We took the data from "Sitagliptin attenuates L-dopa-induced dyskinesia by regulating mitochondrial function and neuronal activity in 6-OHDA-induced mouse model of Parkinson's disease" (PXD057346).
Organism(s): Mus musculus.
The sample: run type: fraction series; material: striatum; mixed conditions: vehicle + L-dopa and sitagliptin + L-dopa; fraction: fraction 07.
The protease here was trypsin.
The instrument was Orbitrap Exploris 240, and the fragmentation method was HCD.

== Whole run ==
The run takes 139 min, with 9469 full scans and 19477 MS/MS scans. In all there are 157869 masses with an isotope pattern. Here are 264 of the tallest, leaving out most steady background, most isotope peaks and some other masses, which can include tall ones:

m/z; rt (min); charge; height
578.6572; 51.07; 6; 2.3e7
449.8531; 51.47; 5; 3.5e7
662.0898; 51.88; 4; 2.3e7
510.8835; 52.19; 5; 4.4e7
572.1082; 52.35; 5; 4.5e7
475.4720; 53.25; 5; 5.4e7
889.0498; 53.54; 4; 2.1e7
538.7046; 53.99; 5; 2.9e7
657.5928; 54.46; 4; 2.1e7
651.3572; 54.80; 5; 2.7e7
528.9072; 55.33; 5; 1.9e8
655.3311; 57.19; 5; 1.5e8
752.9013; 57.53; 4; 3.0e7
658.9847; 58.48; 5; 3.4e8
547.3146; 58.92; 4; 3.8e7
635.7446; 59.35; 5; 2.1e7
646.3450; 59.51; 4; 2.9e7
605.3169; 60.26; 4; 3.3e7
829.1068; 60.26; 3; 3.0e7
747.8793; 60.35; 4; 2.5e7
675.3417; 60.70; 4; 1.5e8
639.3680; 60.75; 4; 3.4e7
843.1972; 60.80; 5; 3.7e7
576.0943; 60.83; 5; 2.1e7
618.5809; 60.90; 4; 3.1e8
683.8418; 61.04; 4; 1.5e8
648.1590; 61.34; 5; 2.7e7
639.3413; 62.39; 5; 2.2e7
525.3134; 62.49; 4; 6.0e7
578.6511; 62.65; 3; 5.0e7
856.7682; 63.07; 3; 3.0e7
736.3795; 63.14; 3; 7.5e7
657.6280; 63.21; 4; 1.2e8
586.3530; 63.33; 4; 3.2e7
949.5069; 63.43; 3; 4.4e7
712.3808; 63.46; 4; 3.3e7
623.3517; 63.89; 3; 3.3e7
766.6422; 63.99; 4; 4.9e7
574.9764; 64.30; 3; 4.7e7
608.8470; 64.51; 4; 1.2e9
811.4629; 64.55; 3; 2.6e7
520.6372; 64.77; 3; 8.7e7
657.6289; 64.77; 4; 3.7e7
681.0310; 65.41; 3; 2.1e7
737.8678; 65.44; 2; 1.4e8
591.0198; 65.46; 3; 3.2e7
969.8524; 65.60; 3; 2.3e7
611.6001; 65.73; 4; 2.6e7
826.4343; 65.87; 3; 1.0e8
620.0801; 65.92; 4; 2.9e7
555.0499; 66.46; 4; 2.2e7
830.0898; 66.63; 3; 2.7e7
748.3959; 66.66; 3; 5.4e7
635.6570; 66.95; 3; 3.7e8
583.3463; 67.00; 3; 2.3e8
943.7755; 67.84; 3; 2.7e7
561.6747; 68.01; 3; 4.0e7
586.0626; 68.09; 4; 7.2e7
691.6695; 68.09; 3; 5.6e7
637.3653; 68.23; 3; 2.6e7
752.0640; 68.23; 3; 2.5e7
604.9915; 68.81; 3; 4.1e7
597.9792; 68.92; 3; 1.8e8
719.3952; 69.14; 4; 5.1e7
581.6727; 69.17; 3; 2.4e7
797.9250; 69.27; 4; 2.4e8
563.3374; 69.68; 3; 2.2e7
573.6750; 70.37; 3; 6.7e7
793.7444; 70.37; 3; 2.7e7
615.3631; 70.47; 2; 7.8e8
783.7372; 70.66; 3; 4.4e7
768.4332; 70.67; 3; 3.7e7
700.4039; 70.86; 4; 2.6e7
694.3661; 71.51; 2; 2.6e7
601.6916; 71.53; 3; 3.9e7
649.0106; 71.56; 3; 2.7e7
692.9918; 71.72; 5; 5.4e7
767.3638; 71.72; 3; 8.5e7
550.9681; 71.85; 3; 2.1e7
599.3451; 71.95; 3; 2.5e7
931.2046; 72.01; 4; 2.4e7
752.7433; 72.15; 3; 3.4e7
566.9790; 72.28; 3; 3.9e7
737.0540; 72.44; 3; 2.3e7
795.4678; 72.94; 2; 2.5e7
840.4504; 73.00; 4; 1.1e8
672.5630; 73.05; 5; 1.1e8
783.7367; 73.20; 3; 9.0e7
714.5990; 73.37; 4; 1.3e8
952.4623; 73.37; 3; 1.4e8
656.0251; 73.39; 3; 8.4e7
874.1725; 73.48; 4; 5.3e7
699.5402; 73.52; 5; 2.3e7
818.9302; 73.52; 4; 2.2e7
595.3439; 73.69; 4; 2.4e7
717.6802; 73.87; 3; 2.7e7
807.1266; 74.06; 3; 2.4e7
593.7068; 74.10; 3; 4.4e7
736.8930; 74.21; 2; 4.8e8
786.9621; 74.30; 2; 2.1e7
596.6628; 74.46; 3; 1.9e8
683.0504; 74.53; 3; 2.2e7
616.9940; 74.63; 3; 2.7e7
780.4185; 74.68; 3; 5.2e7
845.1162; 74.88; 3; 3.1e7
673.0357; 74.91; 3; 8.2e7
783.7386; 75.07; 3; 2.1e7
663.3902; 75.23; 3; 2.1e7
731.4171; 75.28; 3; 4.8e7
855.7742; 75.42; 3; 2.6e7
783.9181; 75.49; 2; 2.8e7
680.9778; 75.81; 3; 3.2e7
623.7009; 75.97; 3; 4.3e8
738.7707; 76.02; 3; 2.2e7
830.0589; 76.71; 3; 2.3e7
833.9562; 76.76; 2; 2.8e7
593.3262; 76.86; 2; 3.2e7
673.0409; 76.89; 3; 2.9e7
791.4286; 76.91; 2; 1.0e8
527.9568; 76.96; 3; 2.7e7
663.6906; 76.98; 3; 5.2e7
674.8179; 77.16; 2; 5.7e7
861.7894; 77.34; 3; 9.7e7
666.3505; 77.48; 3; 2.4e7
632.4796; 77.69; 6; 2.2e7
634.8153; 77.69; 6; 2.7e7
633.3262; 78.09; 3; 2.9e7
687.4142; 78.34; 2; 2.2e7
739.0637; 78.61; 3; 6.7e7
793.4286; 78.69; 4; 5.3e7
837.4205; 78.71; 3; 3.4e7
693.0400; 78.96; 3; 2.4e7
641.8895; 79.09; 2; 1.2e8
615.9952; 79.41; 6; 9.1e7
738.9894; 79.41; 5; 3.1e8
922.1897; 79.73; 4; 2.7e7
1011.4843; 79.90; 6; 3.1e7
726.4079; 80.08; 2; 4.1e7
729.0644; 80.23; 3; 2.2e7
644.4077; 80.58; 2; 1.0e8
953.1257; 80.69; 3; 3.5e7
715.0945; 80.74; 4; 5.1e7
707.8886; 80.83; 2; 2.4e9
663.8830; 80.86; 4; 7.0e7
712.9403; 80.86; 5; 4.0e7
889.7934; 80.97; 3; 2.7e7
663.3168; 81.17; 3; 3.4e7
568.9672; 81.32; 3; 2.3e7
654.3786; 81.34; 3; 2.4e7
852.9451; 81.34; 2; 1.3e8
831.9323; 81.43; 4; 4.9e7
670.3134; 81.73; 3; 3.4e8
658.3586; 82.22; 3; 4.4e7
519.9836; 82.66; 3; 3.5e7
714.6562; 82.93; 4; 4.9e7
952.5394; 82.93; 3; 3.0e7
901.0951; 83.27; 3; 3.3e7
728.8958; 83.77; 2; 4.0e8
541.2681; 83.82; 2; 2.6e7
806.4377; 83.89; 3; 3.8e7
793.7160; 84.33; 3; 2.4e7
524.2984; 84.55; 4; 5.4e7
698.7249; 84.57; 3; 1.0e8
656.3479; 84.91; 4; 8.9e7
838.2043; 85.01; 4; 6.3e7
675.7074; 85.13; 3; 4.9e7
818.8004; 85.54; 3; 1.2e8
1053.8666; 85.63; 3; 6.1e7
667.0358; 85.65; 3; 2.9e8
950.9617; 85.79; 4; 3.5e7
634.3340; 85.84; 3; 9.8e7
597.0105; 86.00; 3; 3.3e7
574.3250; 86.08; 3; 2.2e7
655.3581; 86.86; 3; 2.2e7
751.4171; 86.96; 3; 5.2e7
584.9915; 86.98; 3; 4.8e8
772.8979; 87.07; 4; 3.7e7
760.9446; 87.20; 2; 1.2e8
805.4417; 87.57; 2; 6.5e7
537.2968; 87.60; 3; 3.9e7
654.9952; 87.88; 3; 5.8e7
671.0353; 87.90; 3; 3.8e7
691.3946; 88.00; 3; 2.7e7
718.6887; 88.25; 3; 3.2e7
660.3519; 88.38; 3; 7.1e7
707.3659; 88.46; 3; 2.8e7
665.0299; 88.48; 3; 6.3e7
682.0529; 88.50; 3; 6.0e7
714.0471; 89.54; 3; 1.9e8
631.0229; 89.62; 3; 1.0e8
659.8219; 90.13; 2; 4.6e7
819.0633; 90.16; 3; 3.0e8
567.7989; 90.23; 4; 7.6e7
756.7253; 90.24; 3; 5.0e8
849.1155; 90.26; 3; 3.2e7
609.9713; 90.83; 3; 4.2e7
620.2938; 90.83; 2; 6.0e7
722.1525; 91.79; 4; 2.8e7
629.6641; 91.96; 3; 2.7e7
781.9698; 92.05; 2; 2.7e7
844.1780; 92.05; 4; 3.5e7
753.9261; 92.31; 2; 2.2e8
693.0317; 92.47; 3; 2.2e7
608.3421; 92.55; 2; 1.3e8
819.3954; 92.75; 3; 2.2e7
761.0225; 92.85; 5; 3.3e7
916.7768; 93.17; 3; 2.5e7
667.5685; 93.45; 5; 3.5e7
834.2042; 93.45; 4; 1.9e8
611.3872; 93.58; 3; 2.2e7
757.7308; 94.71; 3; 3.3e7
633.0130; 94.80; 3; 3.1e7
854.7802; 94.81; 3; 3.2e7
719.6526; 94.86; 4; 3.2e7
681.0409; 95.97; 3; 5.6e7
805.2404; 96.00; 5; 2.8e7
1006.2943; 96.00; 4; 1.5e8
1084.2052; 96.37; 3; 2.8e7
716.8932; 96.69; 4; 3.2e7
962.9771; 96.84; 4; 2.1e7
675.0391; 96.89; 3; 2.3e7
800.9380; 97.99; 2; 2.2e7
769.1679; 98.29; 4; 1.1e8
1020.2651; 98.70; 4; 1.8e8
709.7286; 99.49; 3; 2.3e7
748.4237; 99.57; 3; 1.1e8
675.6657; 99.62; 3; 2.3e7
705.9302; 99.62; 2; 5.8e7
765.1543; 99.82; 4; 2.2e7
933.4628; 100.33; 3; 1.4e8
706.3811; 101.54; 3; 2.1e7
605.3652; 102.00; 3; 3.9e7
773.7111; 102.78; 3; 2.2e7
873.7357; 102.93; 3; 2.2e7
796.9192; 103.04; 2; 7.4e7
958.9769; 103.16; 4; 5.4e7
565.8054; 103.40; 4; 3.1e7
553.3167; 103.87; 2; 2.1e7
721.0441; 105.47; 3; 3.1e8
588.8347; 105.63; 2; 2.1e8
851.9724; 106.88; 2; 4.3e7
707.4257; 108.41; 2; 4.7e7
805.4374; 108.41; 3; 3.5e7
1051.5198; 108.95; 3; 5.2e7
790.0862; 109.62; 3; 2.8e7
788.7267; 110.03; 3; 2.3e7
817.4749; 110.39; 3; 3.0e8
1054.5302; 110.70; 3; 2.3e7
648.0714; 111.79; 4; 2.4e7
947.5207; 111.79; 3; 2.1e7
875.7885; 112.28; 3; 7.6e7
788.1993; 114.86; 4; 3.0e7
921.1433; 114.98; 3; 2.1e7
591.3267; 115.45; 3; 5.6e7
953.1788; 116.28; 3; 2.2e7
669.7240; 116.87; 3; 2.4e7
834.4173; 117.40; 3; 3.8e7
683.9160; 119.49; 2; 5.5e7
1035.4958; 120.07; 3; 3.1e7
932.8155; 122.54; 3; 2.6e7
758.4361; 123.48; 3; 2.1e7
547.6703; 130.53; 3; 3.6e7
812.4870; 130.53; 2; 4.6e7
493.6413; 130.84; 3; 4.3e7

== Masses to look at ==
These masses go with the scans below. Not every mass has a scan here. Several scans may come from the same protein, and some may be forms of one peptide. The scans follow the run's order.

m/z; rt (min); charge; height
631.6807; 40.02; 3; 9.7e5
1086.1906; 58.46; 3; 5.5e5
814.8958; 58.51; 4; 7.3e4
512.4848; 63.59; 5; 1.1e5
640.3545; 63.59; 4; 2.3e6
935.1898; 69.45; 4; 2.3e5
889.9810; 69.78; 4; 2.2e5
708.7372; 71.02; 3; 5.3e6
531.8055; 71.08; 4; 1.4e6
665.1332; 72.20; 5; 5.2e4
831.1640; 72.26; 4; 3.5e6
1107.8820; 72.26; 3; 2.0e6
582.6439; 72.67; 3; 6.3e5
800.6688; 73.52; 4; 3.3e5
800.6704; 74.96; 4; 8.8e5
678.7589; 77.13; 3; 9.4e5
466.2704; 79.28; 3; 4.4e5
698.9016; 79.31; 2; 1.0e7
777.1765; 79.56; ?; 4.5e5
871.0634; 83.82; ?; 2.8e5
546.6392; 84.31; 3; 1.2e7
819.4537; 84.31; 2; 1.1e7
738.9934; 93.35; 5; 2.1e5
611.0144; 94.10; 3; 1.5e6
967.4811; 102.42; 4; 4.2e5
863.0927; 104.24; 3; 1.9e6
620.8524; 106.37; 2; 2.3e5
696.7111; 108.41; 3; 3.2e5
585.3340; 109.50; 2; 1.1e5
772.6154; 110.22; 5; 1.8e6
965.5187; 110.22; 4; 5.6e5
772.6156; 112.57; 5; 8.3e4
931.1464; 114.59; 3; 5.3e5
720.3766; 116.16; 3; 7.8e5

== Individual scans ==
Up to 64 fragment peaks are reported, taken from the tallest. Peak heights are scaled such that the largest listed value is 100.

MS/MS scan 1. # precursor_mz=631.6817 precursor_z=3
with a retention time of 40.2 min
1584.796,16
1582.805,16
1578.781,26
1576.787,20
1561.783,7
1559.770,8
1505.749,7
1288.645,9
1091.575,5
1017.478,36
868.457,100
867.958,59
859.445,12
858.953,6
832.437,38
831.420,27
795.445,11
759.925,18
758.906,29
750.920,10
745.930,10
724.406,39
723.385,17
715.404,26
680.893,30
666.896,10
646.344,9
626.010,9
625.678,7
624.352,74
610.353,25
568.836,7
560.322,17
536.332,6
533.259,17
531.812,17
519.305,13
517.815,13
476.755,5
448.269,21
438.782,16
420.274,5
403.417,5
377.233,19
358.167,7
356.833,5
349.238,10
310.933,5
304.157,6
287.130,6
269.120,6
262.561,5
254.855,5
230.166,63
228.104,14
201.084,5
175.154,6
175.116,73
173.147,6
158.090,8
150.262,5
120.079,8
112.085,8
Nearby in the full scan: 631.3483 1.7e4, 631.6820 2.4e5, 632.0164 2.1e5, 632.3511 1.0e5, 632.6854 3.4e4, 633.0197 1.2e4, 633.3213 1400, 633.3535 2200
Ranking:
1. [TMT6plex]-FAAK[TMT6plex]GEGQLSAAER (prob. 0.99)
Peak labels: immonium R-NH3 = 112.09 | immonium F = 120.08 | y1-NH3 = 158.09 | y1 = 175.12 | internal-AE = 201.08 | whole tag = 230.17 | y2-NH3 = 287.13 | y2 = 304.16 | a1 = 349.24 | y3-NH3 = 358.17 | b1 = 377.23 | a2 = 420.27 | b4++ = 438.78 | b2 = 448.27 | b3 = 519.31 | b6++ = 531.81 | y5 = 533.26 | b7++ = 560.32 | b8++ = 624.35 | parent-H2O+++ = 625.68 | parent-NH3+++ = 626.01 | y6 = 646.34 | b9++ = 680.89 | b10-H2O++ = 715.40 | y12++ = 723.39 | b10++ = 724.41 | b11-H2O++ = 750.92 | y13++ = 758.91 | b11++ = 759.93 | b12++ = 795.45 | y8 = 831.42 | y10 = 1017.48

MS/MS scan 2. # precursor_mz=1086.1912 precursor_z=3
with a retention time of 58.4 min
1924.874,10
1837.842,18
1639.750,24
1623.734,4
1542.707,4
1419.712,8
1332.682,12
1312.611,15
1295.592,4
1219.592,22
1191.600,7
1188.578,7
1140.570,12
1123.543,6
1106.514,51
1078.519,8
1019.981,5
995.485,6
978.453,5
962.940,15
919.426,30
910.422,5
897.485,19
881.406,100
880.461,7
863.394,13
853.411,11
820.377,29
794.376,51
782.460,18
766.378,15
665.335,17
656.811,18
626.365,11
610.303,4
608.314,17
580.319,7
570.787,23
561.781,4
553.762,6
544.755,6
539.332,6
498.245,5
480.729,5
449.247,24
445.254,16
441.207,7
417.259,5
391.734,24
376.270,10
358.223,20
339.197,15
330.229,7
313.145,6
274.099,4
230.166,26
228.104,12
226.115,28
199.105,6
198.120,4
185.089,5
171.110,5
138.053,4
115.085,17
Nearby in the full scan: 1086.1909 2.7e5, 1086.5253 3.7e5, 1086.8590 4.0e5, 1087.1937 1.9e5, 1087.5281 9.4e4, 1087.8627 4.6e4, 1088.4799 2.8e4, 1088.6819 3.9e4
Ranking:
1. [TMT6plex]-QSYGESPQLLSPTPTEGDQDDRSYK[TMT6plex] (prob. 0.99)
Peak labels: internal-PT-CO = 171.11 | internal-SP = 185.09 | internal-PQ-CO = 198.12 | internal-PT = 199.11 | internal-PQ = 226.12 | whole tag = 230.17 | internal-GES = 274.10 | internal-SPQ = 313.15 | a1 = 330.23 | internal-PQL = 339.20 | b1 = 358.22 | y1 = 376.27 | y4++ = 391.73 | a2 = 417.26 | b2 = 445.25 | y5++ = 449.25 | y6-NH3++ = 498.25 | y2 = 539.33 | y7-H2O++ = 561.78 | y7++ = 570.79 | a3 = 580.32 | b3 = 608.31 | y3 = 626.37 | y9++ = 656.81 | b4 = 665.34 | a5 = 766.38 | y4 = 782.46 | b5 = 794.38 | y12++ = 820.38 | a6 = 853.41 | b6-H2O = 863.39 | y5-NH3 = 880.46 | b6 = 881.41 | y5 = 897.49 | y14-H2O++ = 910.42 | y14++ = 919.43 | y15++ = 962.94 | b7 = 978.45 | y6-NH3 = 995.49 | a8 = 1078.52 | b8 = 1106.51 | y7-NH3 = 1123.54 | y7 = 1140.57 | y19++ = 1188.58 | a9 = 1191.60 | b9 = 1219.59 | y9-NH3 = 1295.59 | y9 = 1312.61 | b10 = 1332.68 | b11 = 1419.71 | y11 = 1542.71 | y12 = 1639.75 | y14 = 1837.84 | y15 = 1924.87

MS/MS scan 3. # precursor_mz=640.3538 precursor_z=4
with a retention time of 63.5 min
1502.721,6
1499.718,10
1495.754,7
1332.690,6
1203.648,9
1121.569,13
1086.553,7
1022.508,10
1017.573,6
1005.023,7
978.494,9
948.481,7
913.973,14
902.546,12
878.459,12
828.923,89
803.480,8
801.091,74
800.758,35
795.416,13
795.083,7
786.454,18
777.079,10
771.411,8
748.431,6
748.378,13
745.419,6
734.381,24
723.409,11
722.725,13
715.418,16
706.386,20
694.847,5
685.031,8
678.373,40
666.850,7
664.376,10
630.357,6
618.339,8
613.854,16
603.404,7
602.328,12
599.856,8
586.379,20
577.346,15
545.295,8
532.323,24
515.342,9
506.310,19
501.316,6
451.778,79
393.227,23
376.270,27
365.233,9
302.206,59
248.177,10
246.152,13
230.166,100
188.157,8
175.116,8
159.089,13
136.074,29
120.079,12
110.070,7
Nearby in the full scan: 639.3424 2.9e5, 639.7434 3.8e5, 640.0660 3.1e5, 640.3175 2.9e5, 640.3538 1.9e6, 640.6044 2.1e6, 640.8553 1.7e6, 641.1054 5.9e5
Ranking:
1. [TMT6plex]-YLAEK[TMT6plex]YEWDVAEARK[TMT6plex] (prob. 0.99)
Peak labels: immonium Y = 136.07 | immonium W = 159.09 | whole tag = 230.17 | y3++ = 302.21 | a1 = 365.23 | y1 = 376.27 | b1 = 393.23 | y6++ = 451.78 | b2 = 506.31 | y2-NH3 = 515.34 | b5++ = 532.32 | b3 = 577.35 | y3-NH3 = 586.38 | y8++ = 602.33 | y3 = 603.40 | b6++ = 613.85 | y11+++ = 618.34 | y9++ = 666.85 | b7++ = 678.37 | y13+++ = 685.03 | b4 = 706.39 | y4-NH3 = 715.42 | y14+++ = 722.73 | y10++ = 748.38 | b8++ = 771.41 | y5-NH3 = 786.45 | y5 = 803.48 | b9++ = 828.92 | b10++ = 878.46 | y6 = 902.55 | b11++ = 913.97 | b12++ = 978.49 | y7 = 1017.57 | y8 = 1203.65 | y9 = 1332.69 | y10 = 1495.75

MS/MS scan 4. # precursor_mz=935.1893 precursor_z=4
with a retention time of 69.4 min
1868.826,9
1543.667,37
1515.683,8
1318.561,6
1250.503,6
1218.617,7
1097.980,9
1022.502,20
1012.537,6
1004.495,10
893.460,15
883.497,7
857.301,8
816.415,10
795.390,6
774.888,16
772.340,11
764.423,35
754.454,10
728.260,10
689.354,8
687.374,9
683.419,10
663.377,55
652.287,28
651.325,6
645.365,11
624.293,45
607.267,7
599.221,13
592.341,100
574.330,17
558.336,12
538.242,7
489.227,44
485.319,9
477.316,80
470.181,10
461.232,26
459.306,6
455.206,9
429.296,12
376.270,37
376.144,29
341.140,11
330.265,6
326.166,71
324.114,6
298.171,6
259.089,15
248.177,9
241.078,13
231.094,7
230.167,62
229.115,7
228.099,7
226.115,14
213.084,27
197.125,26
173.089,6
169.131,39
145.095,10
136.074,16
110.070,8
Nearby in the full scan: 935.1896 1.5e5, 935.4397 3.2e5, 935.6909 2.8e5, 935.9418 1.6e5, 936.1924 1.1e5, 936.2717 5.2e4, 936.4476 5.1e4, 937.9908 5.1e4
Ranking:
1. YPDLYPQDEEEEEEAK[TMT6plex]PVEPVEETADTK[TMT6plex] (prob. 0.90)
Peak labels: immonium Y = 136.07 | internal-TA-CO = 145.10 | internal-PV-CO = 169.13 | internal-TA = 173.09 | internal-PV = 197.13 | internal-PD = 213.08 | internal-PQ = 226.12 | internal-DL = 229.12 | whole tag = 230.17 | internal-ET = 231.09 | internal-EE-H2O = 241.08 | internal-EE = 259.09 | internal-PDL = 326.17 | internal-PQD = 341.14 | b3 = 376.14 | y1 = 376.27 | internal-AK[TMT6plex] = 429.30 | internal-EPVE = 455.21 | y2-H2O = 459.31 | a4 = 461.23 | internal-PQDE = 470.18 | y2 = 477.32 | b4 = 489.23 | internal-EAK[TMT6plex] = 558.34 | y3-H2O = 574.33 | y3 = 592.34 | internal-PQDEE = 599.22 | a5 = 624.29 | y4-H2O = 645.37 | internal-PVEPVE = 651.33 | b5 = 652.29 | y4 = 663.38 | internal-K[TMT6plex]PVE = 683.42 | internal-EEAK[TMT6plex] = 687.37 | internal-PQDEEE = 728.26 | y5 = 764.42 | y6 = 893.46 | y7-H2O = 1004.50 | y7 = 1022.50 | b16++ = 1097.98 | y9 = 1218.62 | b10 = 1250.50

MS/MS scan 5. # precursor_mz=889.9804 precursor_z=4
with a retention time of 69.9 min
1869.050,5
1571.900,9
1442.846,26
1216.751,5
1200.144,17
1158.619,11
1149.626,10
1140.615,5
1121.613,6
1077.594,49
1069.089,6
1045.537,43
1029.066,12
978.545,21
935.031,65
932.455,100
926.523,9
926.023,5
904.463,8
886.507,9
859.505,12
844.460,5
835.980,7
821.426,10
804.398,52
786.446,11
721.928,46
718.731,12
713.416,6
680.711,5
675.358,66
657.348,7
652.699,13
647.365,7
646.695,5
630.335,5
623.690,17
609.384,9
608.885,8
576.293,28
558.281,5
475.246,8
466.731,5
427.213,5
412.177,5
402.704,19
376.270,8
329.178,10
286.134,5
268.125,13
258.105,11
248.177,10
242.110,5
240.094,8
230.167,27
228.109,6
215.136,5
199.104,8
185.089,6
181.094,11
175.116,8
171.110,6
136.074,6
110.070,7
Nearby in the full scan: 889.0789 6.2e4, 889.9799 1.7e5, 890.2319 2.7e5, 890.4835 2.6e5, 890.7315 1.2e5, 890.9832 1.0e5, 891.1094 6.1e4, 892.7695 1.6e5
Ranking:
1. [TMT6plex]-NMTVEQLLTGSPTSPTVEPEK[TMT6plex]PTREK[TMT6plex] (prob. 0.99)
Peak labels: internal-PT-CO = 171.11 | internal-PT-H2O = 181.09 | internal-SP = 185.09 | internal-PT = 199.10 | internal-LT = 215.14 | whole tag = 230.17 | internal-EQ-H2O = 240.09 | internal-GSP = 242.11 | internal-EQ = 258.11 | internal-SPT-H2O = 268.13 | internal-SPT = 286.13 | y1 = 376.27 | internal-PTVE = 427.21 | b2 = 475.25 | b3-H2O = 558.28 | b3 = 576.29 | y6++ = 608.89 | y6++ M+1 = 609.38 | y12+++ = 623.69 | a4 = 647.37 | y13+++ = 652.70 | b4-H2O = 657.35 | b4 = 675.36 | y8-NH3++ = 713.42 | y15+++ = 718.73 | y8++ = 721.93 | y9++ = 786.45 | b5 = 804.40 | y10++ = 835.98 | y5 = 859.51 | y11++ = 886.51 | a6 = 904.46 | y12-H2O++ = 926.02 | y12-NH3++ = 926.52 | b6 = 932.46 | y12++ = 935.03 | y13++ = 978.55 | y14++ = 1029.07 | b7 = 1045.54 | y15-NH3++ = 1069.09 | y15++ = 1077.59 | b8-H2O = 1140.62 | y17++ = 1149.63 | b8 = 1158.62 | y18++ = 1200.14 | y6 = 1216.75 | y8 = 1442.85 | y9 = 1571.90 | y12 = 1869.05

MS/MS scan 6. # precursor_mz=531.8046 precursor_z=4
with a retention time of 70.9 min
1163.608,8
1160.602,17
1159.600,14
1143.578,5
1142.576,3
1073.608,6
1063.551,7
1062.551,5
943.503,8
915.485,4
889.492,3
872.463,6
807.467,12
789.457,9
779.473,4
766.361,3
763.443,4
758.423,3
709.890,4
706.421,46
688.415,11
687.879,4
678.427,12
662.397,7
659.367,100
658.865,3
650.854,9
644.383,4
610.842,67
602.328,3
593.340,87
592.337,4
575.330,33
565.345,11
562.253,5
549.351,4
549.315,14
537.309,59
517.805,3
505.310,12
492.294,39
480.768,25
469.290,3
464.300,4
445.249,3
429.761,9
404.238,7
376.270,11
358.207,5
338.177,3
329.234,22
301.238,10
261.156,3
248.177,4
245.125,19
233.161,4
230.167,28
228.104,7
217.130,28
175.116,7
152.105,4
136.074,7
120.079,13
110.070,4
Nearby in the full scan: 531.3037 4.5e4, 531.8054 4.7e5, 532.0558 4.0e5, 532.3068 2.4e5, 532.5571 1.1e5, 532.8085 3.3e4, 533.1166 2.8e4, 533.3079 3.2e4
Ranking:
1. [TMT6plex]-VYTLTPFLANNREK[TMT6plex] (prob. 0.99)
Peak labels: immonium F = 120.08 | immonium Y = 136.07 | internal-PF-CO = 217.13 | whole tag = 230.17 | internal-FL-CO = 233.16 | internal-PF = 245.13 | internal-FL = 261.16 | a1 = 301.24 | b1 = 329.23 | internal-PFL = 358.21 | y1 = 376.27 | y5++ = 445.25 | a2 = 464.30 | y6++ = 480.77 | b2 = 492.29 | y2 = 505.31 | y7++ = 537.31 | a3 = 565.35 | b3-H2O = 575.33 | b3 = 593.34 | y8-NH3++ = 602.33 | y8++ = 610.84 | y3-NH3 = 644.38 | y9-NH3++ = 650.85 | y9++ = 659.37 | a4 = 678.43 | b4-H2O = 688.42 | b4 = 706.42 | y10++ = 709.89 | y4-NH3 = 758.42 | a5 = 779.47 | b5-H2O = 789.46 | b5 = 807.47 | y5-NH3 = 872.46 | y5 = 889.49 | y6-NH3 = 943.50 | y7 = 1073.61

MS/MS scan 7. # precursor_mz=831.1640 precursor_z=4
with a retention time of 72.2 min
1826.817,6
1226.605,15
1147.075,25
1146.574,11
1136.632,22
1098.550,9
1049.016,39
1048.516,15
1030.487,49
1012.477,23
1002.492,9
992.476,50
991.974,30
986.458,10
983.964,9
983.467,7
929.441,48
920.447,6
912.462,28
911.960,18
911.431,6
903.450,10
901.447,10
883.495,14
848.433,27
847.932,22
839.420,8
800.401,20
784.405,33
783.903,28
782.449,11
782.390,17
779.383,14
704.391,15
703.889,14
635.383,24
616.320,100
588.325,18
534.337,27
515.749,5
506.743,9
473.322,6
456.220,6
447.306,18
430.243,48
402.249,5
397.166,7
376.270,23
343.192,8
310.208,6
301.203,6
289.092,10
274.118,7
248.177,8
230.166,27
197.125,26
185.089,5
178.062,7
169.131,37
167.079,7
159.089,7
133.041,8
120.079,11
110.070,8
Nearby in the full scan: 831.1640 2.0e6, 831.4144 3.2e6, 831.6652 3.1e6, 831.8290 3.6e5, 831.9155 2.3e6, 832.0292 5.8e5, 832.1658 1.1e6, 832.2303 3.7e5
Ranking:
1. [TMT6plex]-AEWPSETPVLC[Carbamidomethyl]QQC[Carbamidomethyl]GGRPGVTFTSAK[TMT6plex] (prob. 0.99)
Peak labels: immonium F = 120.08 | immonium C(cam) = 133.04 | immonium W = 159.09 | internal-PS-H2O = 167.08 | internal-PV-CO = 169.13 | internal-PS = 185.09 | internal-PV = 197.13 | whole tag = 230.17 | internal-LC[Carbamidomethyl] = 274.12 | internal-C[Carbamidomethyl]Q = 289.09 | b1 = 301.20 | internal-PVL = 310.21 | y1 = 376.27 | a2 = 402.25 | b2 = 430.24 | y2 = 447.31 | y3 = 534.34 | a3 = 588.33 | b3 = 616.32 | y4 = 635.38 | y12++ = 703.89 | y12++ M+1 = 704.39 | b5-H2O = 782.39 | y5 = 782.45 | y13++ = 783.90 | y13++ M+1 = 784.41 | b5 = 800.40 | y14-NH3++ = 839.42 | y14++ = 847.93 | y14++ M+1 = 848.43 | y6 = 883.50 | a6 = 901.45 | y15-NH3++ = 903.45 | b6-H2O = 911.43 | y15++ = 911.96 | y15++ M+1 = 912.46 | b6 = 929.44 | y16-NH3++ = 983.47 | y16-NH3++ M+1 = 983.96 | y16++ = 991.97 | y16++ M+1 = 992.48 | a7 = 1002.49 | b7-H2O = 1012.48 | b7 = 1030.49 | y17++ = 1048.52 | y9 = 1136.63 | y19++ = 1146.57 | y19++ M+1 = 1147.08 | b9 = 1226.61

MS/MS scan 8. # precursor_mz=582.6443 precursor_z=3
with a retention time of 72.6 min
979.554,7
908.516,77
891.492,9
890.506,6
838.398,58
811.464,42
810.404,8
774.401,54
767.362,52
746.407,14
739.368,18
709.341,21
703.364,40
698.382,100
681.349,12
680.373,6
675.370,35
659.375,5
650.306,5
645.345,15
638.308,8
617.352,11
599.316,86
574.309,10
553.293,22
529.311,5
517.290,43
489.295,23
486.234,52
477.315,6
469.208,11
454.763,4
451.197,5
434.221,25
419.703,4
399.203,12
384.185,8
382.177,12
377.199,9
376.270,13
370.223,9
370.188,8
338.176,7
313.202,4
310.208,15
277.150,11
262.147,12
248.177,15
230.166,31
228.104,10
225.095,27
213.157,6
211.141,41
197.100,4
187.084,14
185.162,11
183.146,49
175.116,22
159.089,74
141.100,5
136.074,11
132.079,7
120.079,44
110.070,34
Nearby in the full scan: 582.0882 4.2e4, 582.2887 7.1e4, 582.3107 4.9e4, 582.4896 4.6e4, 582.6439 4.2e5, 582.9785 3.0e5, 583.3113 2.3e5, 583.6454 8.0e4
Ranking:
1. [TMT6plex]-M[Oxidation]GFWAPLVLSHSR (prob. 0.99)
Peak labels: immonium H = 110.07 | immonium F = 120.08 | immonium W = 159.09 | y1 = 175.12 | internal-PL-CO = 183.15 | internal-LV-CO = 185.16 | internal-SH-CO = 197.10 | internal-PL = 211.14 | internal-LV = 213.16 | internal-SH = 225.10 | whole tag = 230.17 | y2 = 262.15 | internal-PLV = 310.21 | internal-LSH = 338.18 | b2-CH4SO = 370.22 | b1 = 377.20 | y3-NH3 = 382.18 | y3 = 399.20 | b2 = 434.22 | y8++ = 454.76 | y4-NH3 = 469.21 | y4 = 486.23 | b3-CH4SO = 517.29 | a3 = 553.29 | y10-H2O++ = 574.31 | y5 = 599.32 | y6-H2O = 680.37 | y6 = 698.38 | b4-CH4SO = 703.36 | a4 = 739.37 | b4 = 767.36 | b5-CH4SO = 774.40 | a5 = 810.40 | y7 = 811.46 | b5 = 838.40 | y8-H2O = 890.51 | y8-NH3 = 891.49 | y8 = 908.52 | y9 = 979.55

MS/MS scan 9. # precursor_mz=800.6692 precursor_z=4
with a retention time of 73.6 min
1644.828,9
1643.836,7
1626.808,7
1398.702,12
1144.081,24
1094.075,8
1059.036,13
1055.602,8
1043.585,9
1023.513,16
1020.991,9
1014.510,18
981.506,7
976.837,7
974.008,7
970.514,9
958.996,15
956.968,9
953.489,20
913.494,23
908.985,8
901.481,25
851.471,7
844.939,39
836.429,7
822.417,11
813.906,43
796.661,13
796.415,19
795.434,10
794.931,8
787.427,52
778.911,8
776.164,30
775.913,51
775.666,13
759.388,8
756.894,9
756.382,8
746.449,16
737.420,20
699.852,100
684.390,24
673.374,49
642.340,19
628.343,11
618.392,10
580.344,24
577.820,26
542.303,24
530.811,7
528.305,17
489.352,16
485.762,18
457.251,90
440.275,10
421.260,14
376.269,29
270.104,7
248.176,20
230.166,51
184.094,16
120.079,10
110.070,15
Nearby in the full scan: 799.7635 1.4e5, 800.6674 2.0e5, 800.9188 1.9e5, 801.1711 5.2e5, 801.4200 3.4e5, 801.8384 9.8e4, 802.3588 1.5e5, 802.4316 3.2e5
Ranking:
1. [TMT6plex]-ARPFPDGLAEDIDK[Succinyl]GEVSARQELK[TMT6plex] (prob. 0.90)
Peak labels: immonium F = 120.08 | whole tag = 230.17 | internal-PDG = 270.10 | y1 = 376.27 | b2-NH3 = 440.28 | b6++ = 457.25 | b7++ = 485.76 | y2 = 489.35 | y7++ = 530.81 | b8++ = 542.30 | b9++ = 577.82 | y8++ = 580.34 | y3 = 618.39 | b10++ = 642.34 | y10++ = 673.37 | b4-NH3 = 684.39 | b11++ = 699.85 | y4 = 746.45 | y11-NH3++ = 778.91 | y11++ = 787.43 | parent-NH3++++ = 796.42 | parent-NH3++++ M+1 = 796.66 | b13++ = 813.91 | y12-NH3++ = 836.43 | y12++ = 844.94 | y13++ = 901.48 | b6 = 913.49 | b7-NH3 = 953.49 | y14++ = 959.00 | b7 = 970.51 | y15-H2O++ = 1014.51 | b16++ = 1020.99 | y15++ = 1023.51 | y7-NH3 = 1043.59 | y16++ = 1059.04 | y18++ = 1144.08 | b11 = 1398.70 | b13 = 1626.81

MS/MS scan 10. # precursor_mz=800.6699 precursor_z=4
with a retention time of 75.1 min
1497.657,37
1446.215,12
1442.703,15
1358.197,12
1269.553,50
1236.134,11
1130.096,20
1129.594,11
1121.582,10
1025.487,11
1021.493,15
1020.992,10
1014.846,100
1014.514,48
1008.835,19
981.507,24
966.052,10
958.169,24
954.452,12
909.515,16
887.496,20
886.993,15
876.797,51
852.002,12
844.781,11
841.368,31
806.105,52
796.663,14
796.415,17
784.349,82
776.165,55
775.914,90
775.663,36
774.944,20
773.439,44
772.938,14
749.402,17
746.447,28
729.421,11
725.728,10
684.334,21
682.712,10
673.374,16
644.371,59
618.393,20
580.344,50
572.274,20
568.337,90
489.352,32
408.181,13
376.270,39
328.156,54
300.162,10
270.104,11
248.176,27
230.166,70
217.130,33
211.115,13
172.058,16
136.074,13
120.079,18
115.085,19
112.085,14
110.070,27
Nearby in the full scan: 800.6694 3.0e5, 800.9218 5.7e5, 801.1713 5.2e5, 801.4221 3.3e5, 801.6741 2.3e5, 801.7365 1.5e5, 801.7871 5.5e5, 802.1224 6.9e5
Ranking: no confident match

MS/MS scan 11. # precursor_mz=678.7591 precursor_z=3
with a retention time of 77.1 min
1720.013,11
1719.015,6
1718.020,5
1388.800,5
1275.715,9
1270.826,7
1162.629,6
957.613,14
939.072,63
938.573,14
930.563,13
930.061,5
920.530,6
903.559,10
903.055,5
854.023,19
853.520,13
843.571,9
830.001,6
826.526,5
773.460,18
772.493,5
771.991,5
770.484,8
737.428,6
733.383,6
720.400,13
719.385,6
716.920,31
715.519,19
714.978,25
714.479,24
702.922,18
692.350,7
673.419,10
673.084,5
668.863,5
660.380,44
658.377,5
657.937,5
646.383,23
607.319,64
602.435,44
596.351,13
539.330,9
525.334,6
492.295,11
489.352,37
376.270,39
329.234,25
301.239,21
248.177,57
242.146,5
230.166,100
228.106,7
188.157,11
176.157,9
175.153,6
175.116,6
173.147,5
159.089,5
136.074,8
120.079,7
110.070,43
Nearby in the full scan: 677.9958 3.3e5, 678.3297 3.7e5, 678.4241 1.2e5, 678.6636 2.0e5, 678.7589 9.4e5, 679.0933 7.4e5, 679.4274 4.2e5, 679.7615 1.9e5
Ranking:
1. [TMT6plex]-VYDLK[TMT6plex]NQIILK[TMT6plex] (prob. 0.99)
Peak labels: immonium Y = 136.07 | whole tag = 230.17 | internal-QI = 242.15 | a1 = 301.24 | b1 = 329.23 | y1 = 376.27 | y2 = 489.35 | b2 = 492.30 | b5++ = 539.33 | b6++ = 596.35 | y3 = 602.44 | b3 = 607.32 | y7++ = 657.94 | b7++ = 660.38 | parent-NH3+++ = 673.08 | parent-NH3+++ M+1 = 673.42 | y8++ = 714.48 | y8++ M+1 = 714.98 | y4 = 715.52 | b8++ = 716.92 | b4 = 720.40 | y9++ = 771.99 | y9++ M+1 = 772.49 | b9++ = 773.46 | b10++ = 830.00 | y5 = 843.57 | y10++ = 853.52 | y10++ M+1 = 854.02 | y6 = 957.61

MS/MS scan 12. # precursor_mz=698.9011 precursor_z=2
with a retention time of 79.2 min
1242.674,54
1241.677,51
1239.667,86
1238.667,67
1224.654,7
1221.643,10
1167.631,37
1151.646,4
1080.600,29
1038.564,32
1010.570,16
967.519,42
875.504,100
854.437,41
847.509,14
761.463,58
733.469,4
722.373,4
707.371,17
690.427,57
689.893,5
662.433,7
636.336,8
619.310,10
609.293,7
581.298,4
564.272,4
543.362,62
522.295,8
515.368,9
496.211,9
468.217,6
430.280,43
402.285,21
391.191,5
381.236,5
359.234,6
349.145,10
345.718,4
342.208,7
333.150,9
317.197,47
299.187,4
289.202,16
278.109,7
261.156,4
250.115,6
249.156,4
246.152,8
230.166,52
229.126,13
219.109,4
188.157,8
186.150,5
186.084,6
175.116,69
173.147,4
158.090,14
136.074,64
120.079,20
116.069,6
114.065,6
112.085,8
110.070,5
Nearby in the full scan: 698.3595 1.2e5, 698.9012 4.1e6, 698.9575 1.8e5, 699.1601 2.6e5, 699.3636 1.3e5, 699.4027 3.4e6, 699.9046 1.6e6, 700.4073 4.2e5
Ranking:
1. [TMT6plex]-SIIFANYIAR (prob. 0.99)
Peak labels: immonium R-NH3 = 112.09 | immonium F = 120.08 | immonium Y = 136.07 | y1-NH3 = 158.09 | y1 = 175.12 | internal-AN = 186.08 | internal-FA = 219.11 | y2-NH3 = 229.13 | whole tag = 230.17 | y2 = 246.15 | internal-NY-CO = 250.12 | internal-IF = 261.16 | internal-NY = 278.11 | a1 = 289.20 | b1 = 317.20 | internal-FAN = 333.15 | y3-NH3 = 342.21 | internal-ANY = 349.15 | y3 = 359.23 | internal-NYI = 391.19 | a2 = 402.29 | b2 = 430.28 | internal-FANY = 496.21 | a3 = 515.37 | y4 = 522.30 | b3 = 543.36 | y5-NH3 = 619.31 | y5 = 636.34 | a4 = 662.43 | parent-H2O++ = 689.89 | b4 = 690.43 | y6 = 707.37 | a5 = 733.47 | b5 = 761.46 | a6 = 847.51 | y7 = 854.44 | b6 = 875.50 | y8 = 967.52 | a7 = 1010.57 | b7 = 1038.56 | y9 = 1080.60 | b8 = 1151.65

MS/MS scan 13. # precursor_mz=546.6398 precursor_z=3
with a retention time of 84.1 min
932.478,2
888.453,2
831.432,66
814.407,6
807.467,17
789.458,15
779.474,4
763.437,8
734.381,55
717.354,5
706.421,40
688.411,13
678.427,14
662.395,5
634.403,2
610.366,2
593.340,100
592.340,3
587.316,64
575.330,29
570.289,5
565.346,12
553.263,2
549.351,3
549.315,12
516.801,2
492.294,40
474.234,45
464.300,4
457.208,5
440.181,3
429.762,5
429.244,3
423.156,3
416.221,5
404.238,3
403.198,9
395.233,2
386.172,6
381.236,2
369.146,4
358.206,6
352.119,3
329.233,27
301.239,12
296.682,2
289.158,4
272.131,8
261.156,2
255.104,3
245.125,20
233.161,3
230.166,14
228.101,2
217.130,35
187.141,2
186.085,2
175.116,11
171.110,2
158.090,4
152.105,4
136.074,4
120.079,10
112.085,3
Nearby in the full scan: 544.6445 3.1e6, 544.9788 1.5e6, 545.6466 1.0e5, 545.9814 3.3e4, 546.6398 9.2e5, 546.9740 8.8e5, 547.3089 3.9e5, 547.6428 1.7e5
Against scan 6, this peptide measures about 486.29 Da lighter. Shared peaks include that scan's b1, b2, b3, b4 and b5. Shifted by that mass, divided by the ion's charge: that scan's y5 to 403.20 (y3 here), y7 to 587.32 (y5 here), y9++ to 416.22 (y7++ here).
Ranking:
1. [TMT6plex]-VYTLTPFLANNR (prob. 0.99)
Peak labels: immonium R-NH3 = 112.09 | immonium F = 120.08 | immonium Y = 136.07 | y1-NH3 = 158.09 | y1 = 175.12 | internal-AN = 186.09 | internal-PF-CO = 217.13 | whole tag = 230.17 | internal-FL-CO = 233.16 | internal-PF = 245.13 | internal-FL = 261.16 | y2-NH3 = 272.13 | y2 = 289.16 | a1 = 301.24 | b1 = 329.23 | internal-PFL = 358.21 | y3-NH3 = 386.17 | y3 = 403.20 | y7++ = 416.22 | internal-PFLA = 429.24 | y4-NH3 = 457.21 | a2 = 464.30 | y4 = 474.23 | b2 = 492.29 | a3 = 565.35 | y5-NH3 = 570.29 | b3-H2O = 575.33 | y5 = 587.32 | b3 = 593.34 | a4 = 678.43 | b4-H2O = 688.41 | b4 = 706.42 | y6-NH3 = 717.35 | y6 = 734.38 | a5 = 779.47 | b5-H2O = 789.46 | b5 = 807.47 | y7-NH3 = 814.41 | y7 = 831.43 | y8 = 932.48

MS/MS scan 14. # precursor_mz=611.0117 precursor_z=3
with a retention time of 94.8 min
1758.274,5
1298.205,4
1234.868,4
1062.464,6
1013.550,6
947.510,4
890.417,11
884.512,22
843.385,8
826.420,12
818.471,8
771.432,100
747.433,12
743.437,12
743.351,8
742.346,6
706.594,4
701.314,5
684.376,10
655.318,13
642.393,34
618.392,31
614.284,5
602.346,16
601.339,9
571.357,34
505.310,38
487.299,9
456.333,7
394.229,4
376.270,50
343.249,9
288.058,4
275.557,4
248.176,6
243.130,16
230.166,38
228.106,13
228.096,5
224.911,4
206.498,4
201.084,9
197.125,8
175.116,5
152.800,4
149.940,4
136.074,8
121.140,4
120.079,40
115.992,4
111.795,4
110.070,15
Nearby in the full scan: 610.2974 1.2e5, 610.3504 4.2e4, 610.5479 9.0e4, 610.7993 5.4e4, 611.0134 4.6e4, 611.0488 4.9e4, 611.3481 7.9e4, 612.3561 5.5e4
Ranking:
1. [TMT6plex]-ILDAELEAELEK[TMT6plex] (prob. 0.99)
Peak labels: internal-AE = 201.08 | whole tag = 230.17 | internal-EL = 243.13 | b1 = 343.25 | y1 = 376.27 | b2 = 456.33 | y2-H2O = 487.30 | y2 = 505.31 | b3 = 571.36 | y3 = 618.39 | b4 = 642.39 | a5 = 743.44 | y4 = 747.43 | b5 = 771.43 | y5 = 818.47 | b6 = 884.51 | y6 = 947.51 | b7 = 1013.55

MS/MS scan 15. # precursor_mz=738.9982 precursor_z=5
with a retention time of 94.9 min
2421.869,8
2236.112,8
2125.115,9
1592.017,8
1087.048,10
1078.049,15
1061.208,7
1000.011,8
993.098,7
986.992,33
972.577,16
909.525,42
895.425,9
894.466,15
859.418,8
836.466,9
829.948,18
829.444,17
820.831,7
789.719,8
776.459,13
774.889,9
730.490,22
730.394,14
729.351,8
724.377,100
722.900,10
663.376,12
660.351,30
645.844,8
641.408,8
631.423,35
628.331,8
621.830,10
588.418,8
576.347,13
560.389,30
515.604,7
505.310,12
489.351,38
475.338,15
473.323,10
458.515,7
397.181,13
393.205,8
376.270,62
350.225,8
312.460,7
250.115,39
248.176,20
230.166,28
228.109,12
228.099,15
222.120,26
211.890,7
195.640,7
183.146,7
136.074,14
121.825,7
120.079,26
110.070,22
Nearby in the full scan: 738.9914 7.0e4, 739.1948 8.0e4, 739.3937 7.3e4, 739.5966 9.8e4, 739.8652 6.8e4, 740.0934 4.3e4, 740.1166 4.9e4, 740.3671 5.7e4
Ranking: none found

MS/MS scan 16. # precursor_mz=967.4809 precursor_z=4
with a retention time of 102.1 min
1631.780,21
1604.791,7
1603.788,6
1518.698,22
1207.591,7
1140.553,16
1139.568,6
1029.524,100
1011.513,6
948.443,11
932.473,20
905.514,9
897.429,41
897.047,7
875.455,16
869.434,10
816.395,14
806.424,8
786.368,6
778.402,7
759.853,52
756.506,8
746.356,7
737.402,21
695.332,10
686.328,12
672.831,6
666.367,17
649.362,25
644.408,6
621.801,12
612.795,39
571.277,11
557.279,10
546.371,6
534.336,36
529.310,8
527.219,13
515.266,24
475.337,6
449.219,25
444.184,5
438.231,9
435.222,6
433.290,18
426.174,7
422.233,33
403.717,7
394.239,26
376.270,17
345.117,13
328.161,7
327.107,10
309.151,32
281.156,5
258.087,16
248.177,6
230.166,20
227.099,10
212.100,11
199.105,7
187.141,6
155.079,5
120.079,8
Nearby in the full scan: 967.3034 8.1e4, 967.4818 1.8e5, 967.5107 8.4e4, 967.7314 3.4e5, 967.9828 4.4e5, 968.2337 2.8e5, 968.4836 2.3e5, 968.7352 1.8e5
Ranking:
1. [TMT6plex]-LGEHAC[Carbamidomethyl]PFTFEIPPNLPC[Carbamidomethyl]SVTLQPGPEDTGK[TMT6plex] (prob. 0.99)
Peak labels: immonium F = 120.08 | internal-PG = 155.08 | internal-PE-CO = 199.11 | internal-PN = 212.10 | internal-PE = 227.10 | whole tag = 230.17 | internal-C[Carbamidomethyl]P = 258.09 | internal-PPN = 309.15 | internal-PC[Carbamidomethyl]S-H2O = 327.11 | internal-PC[Carbamidomethyl]S = 345.12 | y1 = 376.27 | internal-IPPN = 422.23 | y2 = 433.29 | y6++ = 438.23 | internal-PC[Carbamidomethyl]SV = 444.18 | b6++ = 449.22 | y8++ = 515.27 | b3 = 529.31 | y3 = 534.34 | b8++ = 571.28 | b9-H2O++ = 612.80 | b9++ = 621.80 | y4 = 649.36 | b4 = 666.37 | b10-H2O++ = 686.33 | b10++ = 695.33 | b5 = 737.40 | b11++ = 759.85 | y5 = 778.40 | b12++ = 816.40 | a6 = 869.43 | y6 = 875.46 | b6 = 897.43 | y7 = 932.47 | y8-H2O = 1011.51 | y8 = 1029.52 | y9-H2O = 1139.57 | y9-NH3 = 1140.55 | b11 = 1518.70 | a12 = 1603.79 | a12 M+1 = 1604.79 | b12 = 1631.78

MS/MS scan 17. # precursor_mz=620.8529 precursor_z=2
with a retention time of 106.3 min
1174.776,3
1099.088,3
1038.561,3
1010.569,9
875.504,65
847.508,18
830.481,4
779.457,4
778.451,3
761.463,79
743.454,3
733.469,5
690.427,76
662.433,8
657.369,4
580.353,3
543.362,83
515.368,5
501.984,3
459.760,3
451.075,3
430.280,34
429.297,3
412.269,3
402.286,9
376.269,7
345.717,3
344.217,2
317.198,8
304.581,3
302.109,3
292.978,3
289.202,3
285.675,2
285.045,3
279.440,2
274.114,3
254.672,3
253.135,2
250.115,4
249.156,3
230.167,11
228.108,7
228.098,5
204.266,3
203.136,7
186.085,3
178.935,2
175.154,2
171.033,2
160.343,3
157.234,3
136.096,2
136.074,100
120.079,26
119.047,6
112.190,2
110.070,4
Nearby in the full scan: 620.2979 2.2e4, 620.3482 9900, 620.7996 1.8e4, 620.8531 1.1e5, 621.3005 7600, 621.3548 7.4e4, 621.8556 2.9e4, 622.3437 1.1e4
Against scan 12, this peptide measures about 156.10 Da lighter. Recurring here: that scan's b1, b2, b3, b4, b5, b6 and b7. Moved by the same mass: scan 12's y3 to 203.14 (y2 here).
Ranking:
1. [TMT6plex]-SIIFANYIA (prob. 0.99)
Peak labels: immonium F = 120.08 | immonium Y = 136.07 | internal-AN = 186.09 | y2 = 203.14 | whole tag = 230.17 | a1 = 289.20 | b1 = 317.20 | a2 = 402.29 | b2-H2O = 412.27 | b2 = 430.28 | a3 = 515.37 | b3 = 543.36 | a4 = 662.43 | b4 = 690.43 | a5 = 733.47 | b5-H2O = 743.45 | b5 = 761.46 | a6 = 847.51 | b6 = 875.50 | a7 = 1010.57 | b7 = 1038.56

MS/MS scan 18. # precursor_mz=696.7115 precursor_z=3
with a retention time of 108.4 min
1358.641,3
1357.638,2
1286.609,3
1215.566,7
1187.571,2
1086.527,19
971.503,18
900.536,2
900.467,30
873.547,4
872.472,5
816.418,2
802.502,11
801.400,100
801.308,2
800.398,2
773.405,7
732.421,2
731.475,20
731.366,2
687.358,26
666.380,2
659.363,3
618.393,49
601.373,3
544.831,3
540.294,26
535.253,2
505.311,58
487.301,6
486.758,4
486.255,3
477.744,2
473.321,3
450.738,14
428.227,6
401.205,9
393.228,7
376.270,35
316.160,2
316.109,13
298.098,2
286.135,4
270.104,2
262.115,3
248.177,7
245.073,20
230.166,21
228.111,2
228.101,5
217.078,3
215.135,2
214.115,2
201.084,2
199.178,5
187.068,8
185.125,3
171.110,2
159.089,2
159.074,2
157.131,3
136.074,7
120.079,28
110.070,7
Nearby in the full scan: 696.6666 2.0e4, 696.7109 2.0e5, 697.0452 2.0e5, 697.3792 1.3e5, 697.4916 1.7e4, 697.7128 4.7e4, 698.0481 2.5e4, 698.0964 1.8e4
Ranking:
1. [TMT6plex]-YFFNVADEAALLEK[TMT6plex] (prob. 0.99)
Peak labels: immonium F = 120.08 | immonium Y = 136.07 | internal-AL-CO = 157.13 | internal-AD-CO = 159.07 | internal-VA = 171.11 | internal-AL = 185.13 | internal-AD = 187.07 | internal-EA = 201.08 | internal-NV = 214.12 | internal-DE-CO = 217.08 | whole tag = 230.17 | internal-DE = 245.07 | internal-FN = 262.12 | internal-VAD = 286.14 | internal-ADE-H2O = 298.10 | internal-ADE = 316.11 | y1 = 376.27 | b1 = 393.23 | y2-H2O = 487.30 | y2 = 505.31 | b2 = 540.29 | y3 = 618.39 | a3 = 659.36 | b3 = 687.36 | y4 = 731.48 | a4 = 773.41 | b4 = 801.40 | a5 = 872.47 | y6 = 873.55 | b5 = 900.47 | b6 = 971.50 | b7 = 1086.53 | a8 = 1187.57 | b8 = 1215.57 | b9 = 1286.61 | b10 = 1357.64 | b10 M+1 = 1358.64

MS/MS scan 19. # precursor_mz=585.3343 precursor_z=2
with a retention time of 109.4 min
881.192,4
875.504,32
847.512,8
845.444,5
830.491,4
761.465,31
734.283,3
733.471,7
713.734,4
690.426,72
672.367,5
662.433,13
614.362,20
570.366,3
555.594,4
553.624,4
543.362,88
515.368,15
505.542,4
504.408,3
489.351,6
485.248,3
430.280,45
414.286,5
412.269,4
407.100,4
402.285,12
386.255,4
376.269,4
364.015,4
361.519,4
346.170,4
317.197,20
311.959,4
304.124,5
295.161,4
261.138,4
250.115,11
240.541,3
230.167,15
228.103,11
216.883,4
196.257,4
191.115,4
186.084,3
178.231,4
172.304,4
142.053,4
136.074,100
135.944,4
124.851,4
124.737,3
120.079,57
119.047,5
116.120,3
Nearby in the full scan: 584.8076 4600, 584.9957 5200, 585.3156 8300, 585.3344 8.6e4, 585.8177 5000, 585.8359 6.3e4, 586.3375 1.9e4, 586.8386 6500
Compared with scan 17, the neutral mass is about 71.04 Da lighter. Shared peaks include scan 17's b1, b2, b3, b4, b5 and b6.
Ranking:
1. [TMT6plex]-SIIFANYI (prob. 0.95)
Peak labels: immonium F = 120.08 | immonium Y = 136.07 | internal-AN = 186.08 | whole tag = 230.17 | y2 = 295.16 | b1 = 317.20 | a2 = 402.29 | b2-H2O = 412.27 | b2 = 430.28 | a3 = 515.37 | b3 = 543.36 | a4 = 662.43 | b4 = 690.43 | a5 = 733.47 | b5 = 761.47 | a6 = 847.51 | b6 = 875.50

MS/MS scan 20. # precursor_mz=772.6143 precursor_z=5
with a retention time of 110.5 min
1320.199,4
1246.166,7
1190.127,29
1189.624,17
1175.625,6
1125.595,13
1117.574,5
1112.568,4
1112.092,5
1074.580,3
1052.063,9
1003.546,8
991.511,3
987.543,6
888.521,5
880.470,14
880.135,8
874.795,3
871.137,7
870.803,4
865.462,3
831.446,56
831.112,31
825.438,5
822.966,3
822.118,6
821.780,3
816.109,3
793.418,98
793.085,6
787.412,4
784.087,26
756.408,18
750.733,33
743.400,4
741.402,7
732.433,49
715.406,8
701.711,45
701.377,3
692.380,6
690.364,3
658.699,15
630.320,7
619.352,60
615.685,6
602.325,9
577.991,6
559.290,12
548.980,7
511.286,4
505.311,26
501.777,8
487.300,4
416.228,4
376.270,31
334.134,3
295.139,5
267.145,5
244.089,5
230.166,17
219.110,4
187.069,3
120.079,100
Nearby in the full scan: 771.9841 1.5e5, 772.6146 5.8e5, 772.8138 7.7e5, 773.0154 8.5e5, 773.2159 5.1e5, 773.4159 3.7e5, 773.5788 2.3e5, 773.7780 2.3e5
Ranking:
1. [TMT6plex]-ADK[TMT6plex]NDDGK[TMT6plex]LSLEEFQLFFADGVLNEK[TMT6plex] (prob. 0.99)
Peak labels: immonium F = 120.08 | internal-AD = 187.07 | internal-FA = 219.11 | whole tag = 230.17 | internal-NE = 244.09 | internal-FF-CO = 267.15 | internal-FF = 295.14 | internal-FAD = 334.13 | y1 = 376.27 | b2 = 416.23 | y2-H2O = 487.30 | b5++ = 501.78 | y2 = 505.31 | b8+++ = 511.29 | b9+++ = 548.98 | b6++ = 559.29 | b10+++ = 577.99 | y3-NH3 = 602.33 | b11+++ = 615.69 | y3 = 619.35 | b12+++ = 658.70 | b13+++ = 701.71 | y4-NH3 = 715.41 | y4 = 732.43 | y11++ = 741.40 | b14+++ = 750.73 | b15+++ = 793.42 | b9++ = 822.97 | b16+++ = 831.11 | b16+++ M+1 = 831.45 | b17+++ = 880.14 | b17+++ M+1 = 880.47 | y6 = 888.52 | b12++ = 987.54 | y22+++ = 991.51 | y7 = 1003.55 | b13++ = 1052.06 | y8 = 1074.58 | b6 = 1117.57 | b14++ = 1125.60 | b15++ = 1189.62 | b15++ M+1 = 1190.13 | b16++ = 1246.17

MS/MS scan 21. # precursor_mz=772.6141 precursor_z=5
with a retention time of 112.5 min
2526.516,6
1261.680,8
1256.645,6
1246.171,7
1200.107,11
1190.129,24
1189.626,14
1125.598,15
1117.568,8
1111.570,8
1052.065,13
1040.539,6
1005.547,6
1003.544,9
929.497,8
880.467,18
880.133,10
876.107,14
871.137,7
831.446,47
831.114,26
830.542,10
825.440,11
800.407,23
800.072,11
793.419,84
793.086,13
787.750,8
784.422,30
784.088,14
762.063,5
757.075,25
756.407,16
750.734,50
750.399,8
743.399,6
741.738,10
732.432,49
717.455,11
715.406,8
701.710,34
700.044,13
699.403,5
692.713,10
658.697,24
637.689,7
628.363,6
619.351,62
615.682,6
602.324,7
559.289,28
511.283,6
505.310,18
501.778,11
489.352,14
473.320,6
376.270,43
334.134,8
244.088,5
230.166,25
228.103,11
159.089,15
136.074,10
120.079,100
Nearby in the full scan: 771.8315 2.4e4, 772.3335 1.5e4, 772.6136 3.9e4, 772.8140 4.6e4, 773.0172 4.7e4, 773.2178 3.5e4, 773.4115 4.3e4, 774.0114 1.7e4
Same precursor as scan 20, but 2 min later. The peaks in common include that scan's b16++, b16+++, b17+++, y1, y2, y3, y4 and y7.
Ranking:
1. [TMT6plex]-ADK[TMT6plex]NDDGK[TMT6plex]LSLEEFQLFFADGVLNEK[TMT6plex] (prob. 0.99)
Peak labels: immonium F = 120.08 | whole tag = 230.17 | internal-NE = 244.09 | internal-FAD = 334.13 | y1 = 376.27 | b5++ = 501.78 | y2 = 505.31 | b8+++ = 511.28 | b6++ = 559.29 | y3-NH3 = 602.32 | b11+++ = 615.68 | y3 = 619.35 | b12+++ = 658.70 | b13+++ = 701.71 | y4-NH3 = 715.41 | y4 = 732.43 | b14+++ = 750.73 | b15+++ = 793.42 | b16+++ = 831.11 | b16+++ M+1 = 831.45 | b17+++ = 880.13 | b17+++ M+1 = 880.47 | y7 = 1003.54 | b13++ = 1052.07 | b6 = 1117.57 | b14++ = 1125.60 | b15++ = 1189.63 | b15++ M+1 = 1190.13 | b16++ = 1246.17

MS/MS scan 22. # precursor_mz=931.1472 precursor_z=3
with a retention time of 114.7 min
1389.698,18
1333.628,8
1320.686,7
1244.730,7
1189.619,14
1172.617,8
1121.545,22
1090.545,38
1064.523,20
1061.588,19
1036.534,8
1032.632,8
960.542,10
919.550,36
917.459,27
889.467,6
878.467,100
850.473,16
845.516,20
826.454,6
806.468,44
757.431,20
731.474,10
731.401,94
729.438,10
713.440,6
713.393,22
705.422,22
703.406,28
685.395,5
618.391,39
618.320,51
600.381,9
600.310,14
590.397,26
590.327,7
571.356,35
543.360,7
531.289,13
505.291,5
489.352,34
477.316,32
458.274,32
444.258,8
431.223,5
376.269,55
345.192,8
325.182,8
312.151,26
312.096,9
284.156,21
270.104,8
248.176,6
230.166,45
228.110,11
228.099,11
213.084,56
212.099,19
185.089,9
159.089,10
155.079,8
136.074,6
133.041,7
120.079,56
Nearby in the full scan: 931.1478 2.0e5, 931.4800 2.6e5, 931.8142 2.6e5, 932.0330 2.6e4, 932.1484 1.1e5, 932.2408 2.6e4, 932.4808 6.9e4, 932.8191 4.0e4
Ranking:
1. [TMT6plex]-K[Succinyl]IWC[Carbamidomethyl]FGPDGTGPNILTDITK[TMT6plex] (prob. 0.90)
Peak labels: immonium F = 120.08 | immonium C(cam) = 133.04 | immonium W = 159.09 | whole tag = 230.17 | internal-GPD = 270.10 | internal-PNI = 325.18 | y1 = 376.27 | b1 = 458.27 | y2 = 477.32 | a2 = 543.36 | b2 = 571.36 | y3 = 590.40 | y4 = 705.42 | a3 = 729.44 | b3 = 757.43 | y5 = 806.47 | a4 = 889.47 | b4 = 917.46 | y6 = 919.55 | y7 = 1032.63 | a5 = 1036.53 | b5 = 1064.52 | b6 = 1121.55 | b8 = 1333.63

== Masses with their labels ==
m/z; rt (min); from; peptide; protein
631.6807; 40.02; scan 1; [TMT6plex]-FAAK[TMT6plex]GEGQLSAAER; Eef2
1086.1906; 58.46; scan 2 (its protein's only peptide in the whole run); [TMT6plex]-QSYGESPQLLSPTPTEGDQDDRSYK[TMT6plex]; Ablim2 (or a close relative) (rests on one peptide)
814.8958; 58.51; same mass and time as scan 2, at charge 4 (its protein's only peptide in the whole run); [TMT6plex]-QSYGESPQLLSPTPTEGDQDDRSYK[TMT6plex]; Ablim2 (or a close relative) (rests on one peptide)
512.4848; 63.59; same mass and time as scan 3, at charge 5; [TMT6plex]-YLAEK[TMT6plex]YEWDVAEARK[TMT6plex]; Eef2
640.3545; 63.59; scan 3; [TMT6plex]-YLAEK[TMT6plex]YEWDVAEARK[TMT6plex]; Eef2
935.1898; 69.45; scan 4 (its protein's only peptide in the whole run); YPDLYPQDEEEEEEAK[TMT6plex]PVEPVEETADTK[TMT6plex]; Chchd4 (rests on one peptide)
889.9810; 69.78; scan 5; [TMT6plex]-NMTVEQLLTGSPTSPTVEPEK[TMT6plex]PTREK[TMT6plex]; Ube2o
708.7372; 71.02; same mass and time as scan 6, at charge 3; [TMT6plex]-VYTLTPFLANNREK[TMT6plex]; Arrb1
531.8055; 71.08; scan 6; [TMT6plex]-VYTLTPFLANNREK[TMT6plex]; Arrb1
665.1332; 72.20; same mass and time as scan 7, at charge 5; [TMT6plex]-AEWPSETPVLC[Carbamidomethyl]QQC[Carbamidomethyl]GGRPGVTFTSAK[TMT6plex]; Ube2o
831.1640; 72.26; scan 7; [TMT6plex]-AEWPSETPVLC[Carbamidomethyl]QQC[Carbamidomethyl]GGRPGVTFTSAK[TMT6plex]; Ube2o
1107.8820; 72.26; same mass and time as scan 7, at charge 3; [TMT6plex]-AEWPSETPVLC[Carbamidomethyl]QQC[Carbamidomethyl]GGRPGVTFTSAK[TMT6plex]; Ube2o
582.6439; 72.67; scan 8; [TMT6plex]-M[Oxidation]GFWAPLVLSHSR; Chmp7
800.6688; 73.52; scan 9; [TMT6plex]-ARPFPDGLAEDIDK[Succinyl]GEVSARQELK[TMT6plex]; Eef2
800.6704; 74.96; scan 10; unknown; -
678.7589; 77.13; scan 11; [TMT6plex]-VYDLK[TMT6plex]NQIILK[TMT6plex]; Ube2o
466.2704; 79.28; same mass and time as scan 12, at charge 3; [TMT6plex]-SIIFANYIAR; Rraga (or a close relative)
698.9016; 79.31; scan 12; [TMT6plex]-SIIFANYIAR; Rraga (or a close relative)
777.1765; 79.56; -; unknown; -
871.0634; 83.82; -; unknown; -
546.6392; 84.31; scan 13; [TMT6plex]-VYTLTPFLANNR; Arrb1
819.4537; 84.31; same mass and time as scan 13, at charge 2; [TMT6plex]-VYTLTPFLANNR; Arrb1
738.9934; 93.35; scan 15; unknown; -
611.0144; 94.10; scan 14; [TMT6plex]-ILDAELEAELEK[TMT6plex]; Chmp7
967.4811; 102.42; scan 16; [TMT6plex]-LGEHAC[Carbamidomethyl]PFTFEIPPNLPC[Carbamidomethyl]SVTLQPGPEDTGK[TMT6plex]; Arrb1
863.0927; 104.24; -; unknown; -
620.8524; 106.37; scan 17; [TMT6plex]-SIIFANYIA; Rraga (or a close relative)
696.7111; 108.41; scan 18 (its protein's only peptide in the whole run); [TMT6plex]-YFFNVADEAALLEK[TMT6plex]; Itga2 (rests on one peptide)
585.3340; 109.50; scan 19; [TMT6plex]-SIIFANYI; Rraga (or a close relative)
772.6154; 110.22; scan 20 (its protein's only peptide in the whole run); [TMT6plex]-ADK[TMT6plex]NDDGK[TMT6plex]LSLEEFQLFFADGVLNEK[TMT6plex]; Necab2 (rests on one peptide)
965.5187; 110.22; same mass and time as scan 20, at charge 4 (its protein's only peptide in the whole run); [TMT6plex]-ADK[TMT6plex]NDDGK[TMT6plex]LSLEEFQLFFADGVLNEK[TMT6plex]; Necab2 (rests on one peptide)
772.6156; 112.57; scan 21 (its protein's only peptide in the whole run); [TMT6plex]-ADK[TMT6plex]NDDGK[TMT6plex]LSLEEFQLFFADGVLNEK[TMT6plex]; Necab2 (rests on one peptide)
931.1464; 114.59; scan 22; [TMT6plex]-K[Succinyl]IWC[Carbamidomethyl]FGPDGTGPNILTDITK[TMT6plex]; Eef2
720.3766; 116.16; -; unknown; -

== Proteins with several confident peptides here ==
- Scans 1, 3, 9 and 22: 4 peptides of Elongation factor 2 (Eef2, P58252). These scans cover residues 236-249, 606-629 and 634-667 of its 858 residues.
- Scans 5, 7 and 11: 3 peptides of (E3-independent) E2 ubiquitin-conjugating enzyme UBE2O (Ube2o, Q6ZPJ3). These scans cover residues 208-218, 823-848 and 897-922 of its 1288 residues.
- Scans 6, 13 and 16: 3 peptides of Beta-arrestin-1 (Arrb1, Q8BWG8). These scans cover residues 108-138 and 271-284 of its 418 residues.
- Scans 8 and 14: 2 peptides of Charged multivesicular body protein 7 (Chmp7, Q8R1T1). These scans cover residues 53-65 and 417-428 of its 451 residues.
- Scans 12, 17 and 19: 3 peptides of Ras-related GTP-binding protein A (Rraga, Q80X95). These scans cover residues 25-34 of its 313 residues. Each could also come from a close relative.